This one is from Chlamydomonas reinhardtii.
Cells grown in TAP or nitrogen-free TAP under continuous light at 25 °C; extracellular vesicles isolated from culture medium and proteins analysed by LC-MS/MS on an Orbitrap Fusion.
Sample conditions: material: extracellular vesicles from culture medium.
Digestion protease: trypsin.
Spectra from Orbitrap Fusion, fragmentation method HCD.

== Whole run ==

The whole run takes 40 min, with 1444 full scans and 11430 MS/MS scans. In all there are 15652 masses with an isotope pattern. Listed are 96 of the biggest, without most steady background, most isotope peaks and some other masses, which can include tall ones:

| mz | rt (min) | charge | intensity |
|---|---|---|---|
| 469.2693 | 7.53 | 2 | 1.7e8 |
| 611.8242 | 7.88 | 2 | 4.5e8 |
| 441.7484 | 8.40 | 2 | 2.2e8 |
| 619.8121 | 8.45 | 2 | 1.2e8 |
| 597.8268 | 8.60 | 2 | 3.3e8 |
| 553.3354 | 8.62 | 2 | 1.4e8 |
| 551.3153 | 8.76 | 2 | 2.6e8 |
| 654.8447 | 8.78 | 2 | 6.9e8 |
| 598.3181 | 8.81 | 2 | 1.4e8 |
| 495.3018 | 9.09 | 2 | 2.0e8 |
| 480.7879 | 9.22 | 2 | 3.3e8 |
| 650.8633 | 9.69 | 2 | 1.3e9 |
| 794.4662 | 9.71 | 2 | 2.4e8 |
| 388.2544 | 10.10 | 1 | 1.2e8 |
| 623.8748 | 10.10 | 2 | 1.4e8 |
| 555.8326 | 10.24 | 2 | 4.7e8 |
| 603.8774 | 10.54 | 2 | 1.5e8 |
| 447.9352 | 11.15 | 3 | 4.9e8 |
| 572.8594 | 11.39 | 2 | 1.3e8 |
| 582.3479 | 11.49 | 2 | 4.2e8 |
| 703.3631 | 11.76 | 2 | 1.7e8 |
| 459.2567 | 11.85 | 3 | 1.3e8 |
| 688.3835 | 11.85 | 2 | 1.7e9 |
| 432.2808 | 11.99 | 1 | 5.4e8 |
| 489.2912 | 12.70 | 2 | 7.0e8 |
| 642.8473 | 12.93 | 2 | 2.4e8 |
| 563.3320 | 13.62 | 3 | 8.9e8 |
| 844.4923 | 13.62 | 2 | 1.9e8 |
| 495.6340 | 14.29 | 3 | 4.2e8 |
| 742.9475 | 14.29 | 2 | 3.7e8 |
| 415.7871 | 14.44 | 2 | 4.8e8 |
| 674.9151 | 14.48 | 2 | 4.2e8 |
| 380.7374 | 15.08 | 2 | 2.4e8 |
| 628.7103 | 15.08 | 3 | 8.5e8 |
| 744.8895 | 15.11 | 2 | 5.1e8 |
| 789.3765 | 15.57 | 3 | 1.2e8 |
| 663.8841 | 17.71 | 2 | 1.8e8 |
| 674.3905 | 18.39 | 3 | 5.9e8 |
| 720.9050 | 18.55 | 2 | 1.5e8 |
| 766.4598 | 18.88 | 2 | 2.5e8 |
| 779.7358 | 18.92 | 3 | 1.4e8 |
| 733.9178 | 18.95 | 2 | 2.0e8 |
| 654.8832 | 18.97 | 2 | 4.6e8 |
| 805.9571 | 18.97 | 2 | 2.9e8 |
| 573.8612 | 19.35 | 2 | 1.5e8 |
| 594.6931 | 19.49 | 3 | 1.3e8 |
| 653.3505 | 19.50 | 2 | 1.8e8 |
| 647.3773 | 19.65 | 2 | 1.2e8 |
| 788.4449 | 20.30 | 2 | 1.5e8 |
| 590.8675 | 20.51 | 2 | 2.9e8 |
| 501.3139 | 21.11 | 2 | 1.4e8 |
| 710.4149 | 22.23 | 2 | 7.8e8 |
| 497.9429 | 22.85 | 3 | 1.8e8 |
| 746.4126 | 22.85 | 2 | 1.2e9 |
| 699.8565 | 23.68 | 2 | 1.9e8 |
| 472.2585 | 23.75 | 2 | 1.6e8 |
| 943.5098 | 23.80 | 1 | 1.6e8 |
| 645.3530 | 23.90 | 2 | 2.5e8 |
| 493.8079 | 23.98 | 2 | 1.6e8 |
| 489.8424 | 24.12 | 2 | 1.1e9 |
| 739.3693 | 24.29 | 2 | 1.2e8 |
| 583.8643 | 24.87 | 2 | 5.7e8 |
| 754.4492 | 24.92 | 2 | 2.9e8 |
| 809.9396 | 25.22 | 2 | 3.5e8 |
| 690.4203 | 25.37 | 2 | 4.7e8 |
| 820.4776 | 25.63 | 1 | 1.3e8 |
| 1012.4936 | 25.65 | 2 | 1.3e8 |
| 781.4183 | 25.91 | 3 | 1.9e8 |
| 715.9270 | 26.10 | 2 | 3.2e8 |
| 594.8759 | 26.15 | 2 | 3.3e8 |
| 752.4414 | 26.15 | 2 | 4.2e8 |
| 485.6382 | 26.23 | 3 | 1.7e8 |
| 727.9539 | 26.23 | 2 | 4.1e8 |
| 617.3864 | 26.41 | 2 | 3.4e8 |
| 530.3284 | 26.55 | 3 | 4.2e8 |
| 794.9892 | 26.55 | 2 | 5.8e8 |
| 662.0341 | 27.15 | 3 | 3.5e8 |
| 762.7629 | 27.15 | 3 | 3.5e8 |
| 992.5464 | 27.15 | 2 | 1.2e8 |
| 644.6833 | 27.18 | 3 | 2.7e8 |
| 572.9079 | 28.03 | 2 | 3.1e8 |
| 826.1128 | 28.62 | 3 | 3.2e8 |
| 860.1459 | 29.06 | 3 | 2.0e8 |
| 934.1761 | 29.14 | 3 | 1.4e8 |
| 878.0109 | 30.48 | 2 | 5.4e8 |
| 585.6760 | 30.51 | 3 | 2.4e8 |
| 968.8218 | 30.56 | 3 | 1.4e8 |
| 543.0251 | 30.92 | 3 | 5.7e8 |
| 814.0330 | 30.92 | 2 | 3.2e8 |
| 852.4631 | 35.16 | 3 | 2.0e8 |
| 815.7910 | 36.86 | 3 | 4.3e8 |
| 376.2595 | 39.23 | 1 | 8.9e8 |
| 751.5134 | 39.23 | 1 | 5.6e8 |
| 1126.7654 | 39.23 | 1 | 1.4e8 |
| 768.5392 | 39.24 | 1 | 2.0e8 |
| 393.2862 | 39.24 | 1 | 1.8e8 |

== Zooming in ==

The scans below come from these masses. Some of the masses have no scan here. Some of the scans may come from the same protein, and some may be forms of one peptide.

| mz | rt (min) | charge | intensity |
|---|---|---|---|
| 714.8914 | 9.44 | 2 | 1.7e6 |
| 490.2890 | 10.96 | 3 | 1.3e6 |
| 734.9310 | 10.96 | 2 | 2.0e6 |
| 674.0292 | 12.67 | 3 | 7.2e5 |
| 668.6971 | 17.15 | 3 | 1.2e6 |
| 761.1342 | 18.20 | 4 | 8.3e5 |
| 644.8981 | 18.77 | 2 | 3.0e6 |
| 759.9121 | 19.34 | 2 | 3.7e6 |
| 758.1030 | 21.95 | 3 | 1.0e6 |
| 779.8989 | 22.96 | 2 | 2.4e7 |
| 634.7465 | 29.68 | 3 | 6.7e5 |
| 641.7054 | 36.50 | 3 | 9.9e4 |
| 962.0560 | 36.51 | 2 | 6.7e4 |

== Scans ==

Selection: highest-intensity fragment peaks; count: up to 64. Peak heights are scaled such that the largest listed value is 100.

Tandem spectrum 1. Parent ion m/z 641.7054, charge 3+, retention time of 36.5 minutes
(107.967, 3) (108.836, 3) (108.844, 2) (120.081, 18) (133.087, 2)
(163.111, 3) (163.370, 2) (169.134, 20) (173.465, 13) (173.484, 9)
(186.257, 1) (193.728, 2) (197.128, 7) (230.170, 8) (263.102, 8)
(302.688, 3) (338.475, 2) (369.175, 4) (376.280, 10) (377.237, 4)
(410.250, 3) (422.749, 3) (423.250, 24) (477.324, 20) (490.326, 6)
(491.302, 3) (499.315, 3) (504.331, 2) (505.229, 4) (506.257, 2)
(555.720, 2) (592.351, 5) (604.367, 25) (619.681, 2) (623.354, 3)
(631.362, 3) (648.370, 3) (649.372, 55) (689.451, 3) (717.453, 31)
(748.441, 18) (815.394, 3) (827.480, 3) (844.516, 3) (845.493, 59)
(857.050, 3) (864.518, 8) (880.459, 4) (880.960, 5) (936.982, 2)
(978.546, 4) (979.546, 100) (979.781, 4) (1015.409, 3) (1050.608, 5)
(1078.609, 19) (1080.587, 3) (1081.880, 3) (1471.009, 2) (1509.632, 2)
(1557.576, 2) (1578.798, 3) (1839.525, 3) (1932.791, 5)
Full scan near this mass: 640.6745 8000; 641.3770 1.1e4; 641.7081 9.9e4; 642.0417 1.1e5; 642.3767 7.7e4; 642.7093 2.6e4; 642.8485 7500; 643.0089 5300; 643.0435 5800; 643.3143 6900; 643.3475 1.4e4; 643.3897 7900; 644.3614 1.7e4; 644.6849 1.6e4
Annotated peaks:
979.546  b6
845.493  y6
649.372  y4
717.453  b4
604.367  b3
423.250  y6^2
477.324  y2
169.134  int VP-CO
1078.609  b7
748.441  y5
120.081  imm. F
376.280  y1
864.518  b5
230.170  tag ion
263.102  int FD
197.128  int VP
490.326  b2
592.351  y3
369.175  int PVGD
377.237  b1
631.362  y4-H2O
689.451  a4
827.480  y6-H2O
Plausible peptides:
1. [TMT6plex]-FINLFDVPVGDTK[TMT6plex] | 99%
Protein: Arylsulfatase (CHLRE_10g431800v5, A8IB85)

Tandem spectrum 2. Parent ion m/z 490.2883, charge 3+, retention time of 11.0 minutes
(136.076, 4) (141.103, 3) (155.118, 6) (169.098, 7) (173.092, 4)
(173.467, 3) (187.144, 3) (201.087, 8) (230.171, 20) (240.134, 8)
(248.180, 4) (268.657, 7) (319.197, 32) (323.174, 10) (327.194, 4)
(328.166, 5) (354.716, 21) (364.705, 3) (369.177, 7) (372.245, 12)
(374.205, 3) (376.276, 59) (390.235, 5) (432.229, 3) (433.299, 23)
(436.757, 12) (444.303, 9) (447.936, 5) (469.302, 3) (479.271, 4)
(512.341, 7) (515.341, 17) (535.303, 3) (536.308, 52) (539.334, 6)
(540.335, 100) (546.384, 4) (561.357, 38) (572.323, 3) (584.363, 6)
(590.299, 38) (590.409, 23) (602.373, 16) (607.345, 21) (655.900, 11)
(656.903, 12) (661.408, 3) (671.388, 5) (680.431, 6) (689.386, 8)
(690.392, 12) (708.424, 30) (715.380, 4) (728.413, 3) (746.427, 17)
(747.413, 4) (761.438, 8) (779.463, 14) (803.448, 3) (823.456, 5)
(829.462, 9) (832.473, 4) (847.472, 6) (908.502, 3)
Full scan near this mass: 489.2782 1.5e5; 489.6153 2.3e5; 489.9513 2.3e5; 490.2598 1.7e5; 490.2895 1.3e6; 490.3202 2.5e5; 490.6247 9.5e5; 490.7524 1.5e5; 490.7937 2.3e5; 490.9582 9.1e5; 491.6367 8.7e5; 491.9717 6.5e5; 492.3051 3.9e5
Annotated peaks:
540.335  b4
376.276  y1
561.357  y4
708.424  b6
433.299  y2
230.171  tag ion
779.463  b7
372.245  b2
761.438  y6
240.134  int APA
512.341  a4
369.177  int PAAE
680.431  a6
832.473  y7
908.502  b8
469.302  b3
Plausible peptides:
1. [TMT6plex]-AAPAPAAEAGGK[TMT6plex] | 99%
Protein: Uncharacterized protein (CHLRE_06g273600v5, A8HVK4)

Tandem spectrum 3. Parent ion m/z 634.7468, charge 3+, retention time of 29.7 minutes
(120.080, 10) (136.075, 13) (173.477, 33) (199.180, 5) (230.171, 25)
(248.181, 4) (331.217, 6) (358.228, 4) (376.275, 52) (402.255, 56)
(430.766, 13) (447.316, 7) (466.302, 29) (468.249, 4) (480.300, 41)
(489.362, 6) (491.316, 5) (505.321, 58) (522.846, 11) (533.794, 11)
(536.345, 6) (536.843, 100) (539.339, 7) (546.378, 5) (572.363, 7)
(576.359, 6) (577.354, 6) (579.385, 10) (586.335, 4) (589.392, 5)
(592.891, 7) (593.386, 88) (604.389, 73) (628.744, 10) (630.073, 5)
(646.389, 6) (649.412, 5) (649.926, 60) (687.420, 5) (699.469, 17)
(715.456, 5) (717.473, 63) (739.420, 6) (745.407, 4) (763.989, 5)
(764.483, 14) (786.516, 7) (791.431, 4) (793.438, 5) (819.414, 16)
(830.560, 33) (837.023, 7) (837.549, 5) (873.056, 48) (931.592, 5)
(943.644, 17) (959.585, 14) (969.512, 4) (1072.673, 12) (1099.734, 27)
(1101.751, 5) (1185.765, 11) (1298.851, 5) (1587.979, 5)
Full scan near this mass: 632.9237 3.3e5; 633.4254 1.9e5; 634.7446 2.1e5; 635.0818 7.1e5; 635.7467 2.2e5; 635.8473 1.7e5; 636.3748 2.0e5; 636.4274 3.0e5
Annotated peaks:
536.843  b6^2
593.386  b7^2
604.389  y3
717.473  y4
649.926  b8^2
505.321  y2
402.255  b3^2
376.275  y1
480.300  b5^2
830.560  y5
1099.734  y8
230.171  tag ion
943.644  y6
699.469  b9^2
959.585  b5
430.766  b4^2
1072.673  b6
1185.765  b7
628.744  parent-H2O^3
786.516  y10^2
331.217  b1
1298.851  b8
763.989  b10^2
Plausible peptides:
1. [TMT6plex]-TK[TMT6plex]DGVLLLVEK[TMT6plex] | 99%
Protein: Cullin family profile domain-containing protein (CHLRE_17g734400v5, A0A2K3CR94)

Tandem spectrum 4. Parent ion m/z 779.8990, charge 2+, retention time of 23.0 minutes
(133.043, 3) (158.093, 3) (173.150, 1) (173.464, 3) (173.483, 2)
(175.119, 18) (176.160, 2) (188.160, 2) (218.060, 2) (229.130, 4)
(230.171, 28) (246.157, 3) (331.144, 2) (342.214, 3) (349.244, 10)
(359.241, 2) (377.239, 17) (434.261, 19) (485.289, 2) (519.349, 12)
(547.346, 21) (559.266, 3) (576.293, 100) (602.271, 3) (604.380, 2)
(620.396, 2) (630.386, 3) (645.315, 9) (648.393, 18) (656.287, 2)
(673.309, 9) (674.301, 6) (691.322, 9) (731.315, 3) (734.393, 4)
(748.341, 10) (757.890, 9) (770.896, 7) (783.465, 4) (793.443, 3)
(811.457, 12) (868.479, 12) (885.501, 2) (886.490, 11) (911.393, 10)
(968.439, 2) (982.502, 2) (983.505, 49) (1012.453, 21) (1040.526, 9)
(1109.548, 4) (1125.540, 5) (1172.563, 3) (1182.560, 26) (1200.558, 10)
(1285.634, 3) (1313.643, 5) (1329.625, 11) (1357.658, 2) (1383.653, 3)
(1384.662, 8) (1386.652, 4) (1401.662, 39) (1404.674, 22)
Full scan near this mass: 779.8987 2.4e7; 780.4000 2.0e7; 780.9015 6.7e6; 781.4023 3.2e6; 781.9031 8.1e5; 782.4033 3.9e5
Annotated peaks:
576.293  y5
983.505  b7
230.171  tag ion
1182.560  y11
1012.453  y9
547.346  b3
434.261  b2
175.119  y1
648.393  b4
377.239  b1
811.457  b5
868.479  b6
519.349  a3
1200.558  b9
748.341  y7
349.244  a1
1040.526  b8
691.322  y6
770.896  parent-H2O^2
1125.540  y10
1313.643  b10
783.465  a5
229.130  y2-NH3
133.043  imm. C(cam)
1172.563  a9
731.315  y7-NH3
158.093  y1-NH3
342.214  y3-NH3
559.266  y5-NH3
246.157  y2
793.443  b5-H2O
630.386  b4-H2O
620.396  a4
218.060  int GC[Carbamidomethyl]
359.241  y3
331.144  int GC[Carbamidomethyl]L
Plausible peptides:
1. [TMT6plex]-FGITYGN[Deamidated]GC[Carbamidomethyl]LAR | 99%
Protein: Kazal-like domain-containing protein (CHLRE_17g731800v5, A0A2K3CR10)

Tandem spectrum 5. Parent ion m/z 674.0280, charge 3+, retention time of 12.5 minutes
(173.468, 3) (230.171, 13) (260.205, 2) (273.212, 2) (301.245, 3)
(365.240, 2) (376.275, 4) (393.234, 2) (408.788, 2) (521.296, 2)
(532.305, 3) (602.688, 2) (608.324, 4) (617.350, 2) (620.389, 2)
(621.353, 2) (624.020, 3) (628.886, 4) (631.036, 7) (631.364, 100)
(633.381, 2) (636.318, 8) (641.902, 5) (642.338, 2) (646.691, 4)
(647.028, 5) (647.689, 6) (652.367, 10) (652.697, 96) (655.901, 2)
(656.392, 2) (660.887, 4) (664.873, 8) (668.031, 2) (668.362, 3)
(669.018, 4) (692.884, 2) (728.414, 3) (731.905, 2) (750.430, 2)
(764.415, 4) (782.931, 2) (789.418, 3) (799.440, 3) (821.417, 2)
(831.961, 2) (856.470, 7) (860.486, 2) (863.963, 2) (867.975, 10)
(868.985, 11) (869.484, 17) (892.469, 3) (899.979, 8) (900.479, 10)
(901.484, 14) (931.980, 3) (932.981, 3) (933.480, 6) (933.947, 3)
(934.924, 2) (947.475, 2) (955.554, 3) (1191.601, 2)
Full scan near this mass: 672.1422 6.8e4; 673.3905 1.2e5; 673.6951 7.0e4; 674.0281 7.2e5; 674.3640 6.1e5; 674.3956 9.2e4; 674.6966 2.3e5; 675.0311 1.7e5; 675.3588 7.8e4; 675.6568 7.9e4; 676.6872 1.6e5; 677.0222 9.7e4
Annotated peaks:
652.697  parent-CH4SO^3
230.171  tag ion
636.318  b3
608.324  a3
376.275  y1
660.887  y7-CH4SO^2
668.362  parent-NH3^3
668.031  parent-H2O^3
393.234  b1
365.240  a1
692.884  y7^2
947.475  b6-CH4SO
521.296  b2
Plausible peptides:
1. [TMT6plex]-YQDM[Oxidation]VEEM[Oxidation]K[TMT6plex]K[TMT6plex] | 90%
Protein: 14-3-3-like protein (erb14, Q7X7A7)

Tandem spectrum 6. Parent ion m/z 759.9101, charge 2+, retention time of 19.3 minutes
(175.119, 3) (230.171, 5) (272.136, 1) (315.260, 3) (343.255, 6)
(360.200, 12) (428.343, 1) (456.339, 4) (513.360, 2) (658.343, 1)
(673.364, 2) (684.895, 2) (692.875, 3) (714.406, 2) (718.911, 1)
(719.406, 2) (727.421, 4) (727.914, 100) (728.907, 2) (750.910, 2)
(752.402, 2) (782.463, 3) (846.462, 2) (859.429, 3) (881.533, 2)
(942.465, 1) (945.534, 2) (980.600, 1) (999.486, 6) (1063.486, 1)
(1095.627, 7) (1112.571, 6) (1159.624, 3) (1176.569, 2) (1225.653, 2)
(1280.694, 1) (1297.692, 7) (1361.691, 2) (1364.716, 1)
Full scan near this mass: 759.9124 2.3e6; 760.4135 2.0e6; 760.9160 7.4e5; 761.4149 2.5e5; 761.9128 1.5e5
Annotated peaks:
727.914  parent-CH4SO^2
360.200  y3
1095.627  b9-CH4SO
343.255  b1
1112.571  y11-CH4SO
999.486  y10-CH4SO
230.171  tag ion
456.339  b2
859.429  y8
782.463  b6-CH4SO
315.260  a1
175.119  y1
1159.624  b9
881.533  b7-CH4SO
846.462  b6
673.364  y6
750.910  parent-H2O^2
1176.569  y11
513.360  b3
945.534  b7
980.600  b8-CH4SO
1063.486  y10
942.465  y9-CH4SO
428.343  a2
272.136  y2-NH3
Plausible peptides:
1. [TMT6plex]-LLGM[Oxidation]GEVVDANR | 99%
Protein: Transmembrane 9 superfamily member (CHLRE_01g024350v5, A8HQ21)

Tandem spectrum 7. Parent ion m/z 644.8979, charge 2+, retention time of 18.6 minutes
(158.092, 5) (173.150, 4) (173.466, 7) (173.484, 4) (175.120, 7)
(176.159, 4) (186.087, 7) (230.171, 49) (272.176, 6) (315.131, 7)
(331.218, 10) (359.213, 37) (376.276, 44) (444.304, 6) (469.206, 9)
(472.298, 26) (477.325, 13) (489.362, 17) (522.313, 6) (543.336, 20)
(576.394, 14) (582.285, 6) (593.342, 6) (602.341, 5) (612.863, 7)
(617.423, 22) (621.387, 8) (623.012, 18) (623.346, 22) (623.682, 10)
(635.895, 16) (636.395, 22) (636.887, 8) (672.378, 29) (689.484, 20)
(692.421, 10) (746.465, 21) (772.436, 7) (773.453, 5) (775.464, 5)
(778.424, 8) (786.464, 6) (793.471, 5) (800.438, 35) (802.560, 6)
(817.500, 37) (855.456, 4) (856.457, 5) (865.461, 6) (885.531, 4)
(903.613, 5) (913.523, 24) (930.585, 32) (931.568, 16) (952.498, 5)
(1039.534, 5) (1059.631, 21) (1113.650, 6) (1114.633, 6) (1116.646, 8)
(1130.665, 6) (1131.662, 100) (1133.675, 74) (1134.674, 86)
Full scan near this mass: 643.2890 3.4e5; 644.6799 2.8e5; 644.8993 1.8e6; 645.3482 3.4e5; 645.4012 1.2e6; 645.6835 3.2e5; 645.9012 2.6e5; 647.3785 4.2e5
Annotated peaks:
230.171  tag ion
376.276  y1
359.213  b1
817.500  y5
800.438  b5
930.585  y6
672.378  b4
472.298  b2
913.523  b6
636.395  parent-H2O^2+i
617.423  y3
746.465  y4
543.336  b3
489.362  y2
635.895  parent-H2O^2
331.218  a1
444.304  a2
885.531  a6
Plausible peptides:
1. [TMT6plex]-ELAEQLK[TMT6plex] | 95%
Protein: WW domain-containing protein (CHLRE_01g009300v5, A0A2K3E5C9)

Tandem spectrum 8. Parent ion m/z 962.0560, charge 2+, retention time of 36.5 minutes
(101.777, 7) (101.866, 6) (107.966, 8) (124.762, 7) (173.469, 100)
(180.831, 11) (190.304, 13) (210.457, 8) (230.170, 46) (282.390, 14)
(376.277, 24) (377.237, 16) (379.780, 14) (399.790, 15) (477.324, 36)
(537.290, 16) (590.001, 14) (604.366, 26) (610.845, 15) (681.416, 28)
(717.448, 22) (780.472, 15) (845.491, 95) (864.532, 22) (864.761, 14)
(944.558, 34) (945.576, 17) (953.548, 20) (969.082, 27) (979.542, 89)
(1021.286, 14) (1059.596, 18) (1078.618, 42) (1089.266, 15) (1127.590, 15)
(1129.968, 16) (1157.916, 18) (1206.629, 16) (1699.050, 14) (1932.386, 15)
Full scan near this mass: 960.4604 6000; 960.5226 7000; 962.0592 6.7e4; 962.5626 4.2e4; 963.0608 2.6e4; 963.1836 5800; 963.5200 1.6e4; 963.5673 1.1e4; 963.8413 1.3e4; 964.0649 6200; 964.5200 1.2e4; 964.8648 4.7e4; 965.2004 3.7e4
The same neutral mass as scan 1, in a different charge state and at about the same time. The peaks in common include that scan's b3, b4, b5, b6, b7, y1, y2 and y6.
Annotated peaks:
845.491  y6
979.542  b6
230.170  tag ion
1078.618  b7
477.324  y2
944.558  y7
604.366  b3
376.277  y1
717.448  b4
864.532  b5
953.548  parent-NH3^2
1059.596  y8
377.237  b1
Plausible peptides:
1. [TMT6plex]-FINLFDVPVGDTK[TMT6plex] | 99%
Protein: Arylsulfatase (CHLRE_10g431800v5, A8IB85)

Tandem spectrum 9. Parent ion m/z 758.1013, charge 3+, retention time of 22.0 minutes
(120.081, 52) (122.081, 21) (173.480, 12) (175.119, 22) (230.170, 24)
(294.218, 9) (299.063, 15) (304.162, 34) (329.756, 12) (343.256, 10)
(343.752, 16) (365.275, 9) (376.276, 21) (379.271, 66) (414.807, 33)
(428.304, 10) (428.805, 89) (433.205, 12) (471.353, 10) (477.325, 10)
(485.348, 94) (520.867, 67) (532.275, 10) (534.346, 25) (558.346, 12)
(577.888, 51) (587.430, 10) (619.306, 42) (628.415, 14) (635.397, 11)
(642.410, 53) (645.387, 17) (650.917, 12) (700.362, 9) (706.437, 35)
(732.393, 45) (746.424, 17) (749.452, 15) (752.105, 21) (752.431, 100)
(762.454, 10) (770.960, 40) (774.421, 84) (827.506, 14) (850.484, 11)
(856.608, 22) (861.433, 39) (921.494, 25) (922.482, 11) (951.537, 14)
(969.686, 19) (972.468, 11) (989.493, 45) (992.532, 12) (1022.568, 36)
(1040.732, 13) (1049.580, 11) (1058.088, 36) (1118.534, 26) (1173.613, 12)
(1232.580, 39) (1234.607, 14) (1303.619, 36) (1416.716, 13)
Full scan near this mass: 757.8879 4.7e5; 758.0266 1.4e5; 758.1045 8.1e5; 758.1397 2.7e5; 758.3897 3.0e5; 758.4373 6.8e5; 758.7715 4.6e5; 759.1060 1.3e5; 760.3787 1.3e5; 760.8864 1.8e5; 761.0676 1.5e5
Annotated peaks:
752.431  parent-NH3^3
485.348  b5^2
428.805  b4^2
520.867  b6^2
379.271  b3^2
642.410  b8^2
577.888  b7^2
732.393  y6
989.493  y8
619.306  y5
770.960  b10^2
1232.580  y10
861.433  y7
1303.619  y11
706.437  b9^2
304.162  y2
1118.534  y9
230.170  tag ion
856.608  b4
175.119  y1
752.105  parent-H2O^3
969.686  b5
343.752  b2^2
827.506  b11^2
1040.732  b6
433.205  y3
972.468  y8-NH3
762.454  b10-NH3^2
587.430  b1
532.275  y4
294.218  b1^2
Plausible peptides:
1. [TMT6plex]-K[TMT6plex]VAVLANEQELSVEER | 99%
Protein: 14-3-3-like protein (erb14, Q7X7A7)

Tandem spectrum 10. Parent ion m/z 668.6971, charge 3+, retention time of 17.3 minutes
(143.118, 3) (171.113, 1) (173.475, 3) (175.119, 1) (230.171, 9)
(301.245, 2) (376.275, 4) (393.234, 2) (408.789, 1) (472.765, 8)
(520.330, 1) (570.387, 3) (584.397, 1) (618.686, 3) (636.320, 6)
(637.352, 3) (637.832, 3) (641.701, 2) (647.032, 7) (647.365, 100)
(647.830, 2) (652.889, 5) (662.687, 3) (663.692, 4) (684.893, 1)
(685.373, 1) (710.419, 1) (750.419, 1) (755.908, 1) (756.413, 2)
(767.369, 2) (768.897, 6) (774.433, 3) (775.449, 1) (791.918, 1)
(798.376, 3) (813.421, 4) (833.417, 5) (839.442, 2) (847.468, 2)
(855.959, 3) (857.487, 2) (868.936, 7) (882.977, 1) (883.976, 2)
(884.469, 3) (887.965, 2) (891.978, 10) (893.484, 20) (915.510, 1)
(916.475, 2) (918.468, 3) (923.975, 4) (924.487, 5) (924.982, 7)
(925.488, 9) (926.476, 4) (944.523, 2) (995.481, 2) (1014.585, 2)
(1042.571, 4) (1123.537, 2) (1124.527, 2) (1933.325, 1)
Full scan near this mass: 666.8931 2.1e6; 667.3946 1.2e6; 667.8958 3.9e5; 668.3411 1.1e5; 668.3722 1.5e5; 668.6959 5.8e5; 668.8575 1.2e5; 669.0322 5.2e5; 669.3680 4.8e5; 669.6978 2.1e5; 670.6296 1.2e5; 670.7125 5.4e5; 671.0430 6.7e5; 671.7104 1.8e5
Relative to scan 5, the neutral mass is about 15.99 Da lighter. Recurring here: scan 5's b1, b3 and y1. Shifted by that mass, divided by the ion's charge: that scan's y7^2 to 684.893.
Annotated peaks:
647.365  parent-CH4SO^3
230.171  tag ion
636.320  b3
652.889  y7-CH4SO^2
376.275  y1
662.687  parent-H2O^3
1124.527  b7
995.481  b6
767.369  b4
393.234  b1
684.893  y7^2
Plausible peptides:
1. [TMT6plex]-YQDMVEEM[Oxidation]K[TMT6plex]K[TMT6plex] | 90%
Protein: 14-3-3-like protein (erb14, Q7X7A7)

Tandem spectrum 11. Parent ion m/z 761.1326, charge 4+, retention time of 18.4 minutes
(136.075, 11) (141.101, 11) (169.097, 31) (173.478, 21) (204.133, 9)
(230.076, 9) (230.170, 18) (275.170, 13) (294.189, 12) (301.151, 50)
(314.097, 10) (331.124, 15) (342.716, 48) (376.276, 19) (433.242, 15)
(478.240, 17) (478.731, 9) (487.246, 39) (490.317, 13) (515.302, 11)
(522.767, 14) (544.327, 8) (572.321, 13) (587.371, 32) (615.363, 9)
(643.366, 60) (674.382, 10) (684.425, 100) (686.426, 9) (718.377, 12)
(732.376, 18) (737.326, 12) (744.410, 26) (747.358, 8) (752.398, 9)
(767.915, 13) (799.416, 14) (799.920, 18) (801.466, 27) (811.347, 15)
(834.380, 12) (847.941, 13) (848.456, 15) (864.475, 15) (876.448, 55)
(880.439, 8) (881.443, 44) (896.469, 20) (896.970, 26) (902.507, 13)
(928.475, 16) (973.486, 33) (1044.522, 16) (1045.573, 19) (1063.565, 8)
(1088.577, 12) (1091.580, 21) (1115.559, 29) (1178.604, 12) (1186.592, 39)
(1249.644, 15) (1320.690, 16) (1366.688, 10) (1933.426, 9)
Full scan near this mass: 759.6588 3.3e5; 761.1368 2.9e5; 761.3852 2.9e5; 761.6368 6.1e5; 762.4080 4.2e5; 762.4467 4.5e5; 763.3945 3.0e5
Annotated peaks:
684.425  y4
643.366  b5
342.716  y4^2
1186.592  b11
973.486  b8
587.371  y3
1115.559  b10
744.410  b6
896.970  y15-CH4SO^2+i
896.469  y15-CH4SO^2
1045.573  y7
376.276  y1
230.170  tag ion
1044.522  b9
928.475  y15^2
1249.644  y9
331.124  int TND
572.321  b4
490.317  y2
294.189  y3^2
136.075  imm. Y
515.302  b3
615.363  a5
544.327  a4
Plausible peptides:
1. [TMT6plex]-VADGATNDAAAPPPPAM[Oxidation]GM[Oxidation]PTYPPNK[TMT6plex] | 99%
Protein: Uncharacterized protein (CHLRE_07g326650v5, A0A2K3DJL3)

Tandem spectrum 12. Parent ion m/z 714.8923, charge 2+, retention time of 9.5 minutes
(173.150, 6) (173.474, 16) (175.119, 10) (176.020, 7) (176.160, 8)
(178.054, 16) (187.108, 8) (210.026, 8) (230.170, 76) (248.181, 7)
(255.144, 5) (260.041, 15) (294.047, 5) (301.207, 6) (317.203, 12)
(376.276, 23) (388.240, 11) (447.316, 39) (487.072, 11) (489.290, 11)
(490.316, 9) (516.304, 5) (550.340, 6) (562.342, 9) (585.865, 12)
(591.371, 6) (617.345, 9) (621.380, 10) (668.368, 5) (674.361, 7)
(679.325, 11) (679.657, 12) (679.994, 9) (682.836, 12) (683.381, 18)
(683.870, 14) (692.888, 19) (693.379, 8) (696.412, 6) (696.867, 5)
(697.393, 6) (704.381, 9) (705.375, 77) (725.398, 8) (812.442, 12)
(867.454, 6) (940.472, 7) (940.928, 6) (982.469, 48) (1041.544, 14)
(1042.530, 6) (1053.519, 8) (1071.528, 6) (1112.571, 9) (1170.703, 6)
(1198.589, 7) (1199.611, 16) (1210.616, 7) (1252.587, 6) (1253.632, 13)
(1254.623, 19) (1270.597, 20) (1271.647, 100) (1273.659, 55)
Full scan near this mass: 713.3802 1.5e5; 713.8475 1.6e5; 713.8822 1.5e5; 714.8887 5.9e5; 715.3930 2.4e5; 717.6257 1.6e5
Annotated peaks:
230.170  tag ion
982.469  b7
447.316  y2
376.276  y1
1041.544  y7
812.442  y5
317.203  b1
489.290  b3
388.240  b2
1112.571  y8
704.381  b5
562.342  y3
617.345  b4
1053.519  b8
725.398  y4
867.454  b6
Plausible peptides:
1. [TMT6plex]-SATQSYDAK[TMT6plex] | 99%
Protein: Uncharacterized protein (CHLRE_16g685400v5, A8ISA5)

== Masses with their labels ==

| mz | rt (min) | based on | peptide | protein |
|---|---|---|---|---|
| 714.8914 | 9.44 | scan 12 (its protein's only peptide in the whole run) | [TMT6plex]-SATQSYDAK[TMT6plex] | Uncharacterized protein (A8ISA5) (rests on one peptide) |
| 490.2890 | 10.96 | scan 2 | [TMT6plex]-AAPAPAAEAGGK[TMT6plex] | Uncharacterized protein (A8HVK4) |
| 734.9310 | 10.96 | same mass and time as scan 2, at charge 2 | [TMT6plex]-AAPAPAAEAGGK[TMT6plex] | Uncharacterized protein (A8HVK4) |
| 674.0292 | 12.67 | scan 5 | [TMT6plex]-YQDM[Oxidation]VEEM[Oxidation]K[TMT6plex]K[TMT6plex] | erb14 |
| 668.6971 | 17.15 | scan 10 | [TMT6plex]-YQDMVEEM[Oxidation]K[TMT6plex]K[TMT6plex] | erb14 |
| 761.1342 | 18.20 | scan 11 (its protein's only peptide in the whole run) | [TMT6plex]-VADGATNDAAAPPPPAM[Oxidation]GM[Oxidation]PTYPPNK[TMT6plex] | Uncharacterized protein (A0A2K3DJL3) (rests on one peptide) |
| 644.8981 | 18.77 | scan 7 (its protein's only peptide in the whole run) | [TMT6plex]-ELAEQLK[TMT6plex] | WW domain-containing protein (A0A2K3E5C9) (rests on one peptide) |
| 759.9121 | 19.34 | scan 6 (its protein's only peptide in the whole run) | [TMT6plex]-LLGM[Oxidation]GEVVDANR | Transmembrane 9 superfamily member (A8HQ21) (rests on one peptide) |
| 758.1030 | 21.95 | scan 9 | [TMT6plex]-K[TMT6plex]VAVLANEQELSVEER | erb14 |
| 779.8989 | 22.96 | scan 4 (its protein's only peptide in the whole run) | [TMT6plex]-FGITYGN[Deamidated]GC[Carbamidomethyl]LAR | Kazal-like domain-containing protein (A0A2K3CR10) (rests on one peptide) |
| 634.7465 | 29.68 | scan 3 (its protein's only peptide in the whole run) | [TMT6plex]-TK[TMT6plex]DGVLLLVEK[TMT6plex] | Cullin family profile domain-containing protein (A0A2K3CR94) (rests on one peptide) |
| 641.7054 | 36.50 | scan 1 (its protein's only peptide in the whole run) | [TMT6plex]-FINLFDVPVGDTK[TMT6plex] | Arylsulfatase (A8IB85) (rests on one peptide) |
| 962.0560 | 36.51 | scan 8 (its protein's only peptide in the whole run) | [TMT6plex]-FINLFDVPVGDTK[TMT6plex] | Arylsulfatase (A8IB85) (rests on one peptide) |

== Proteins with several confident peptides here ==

- Scans 5, 9 and 10: 2 peptides of 14-3-3-like protein (erb14, Q7X7A7). These scans cover residues 23-47 of its 247 residues.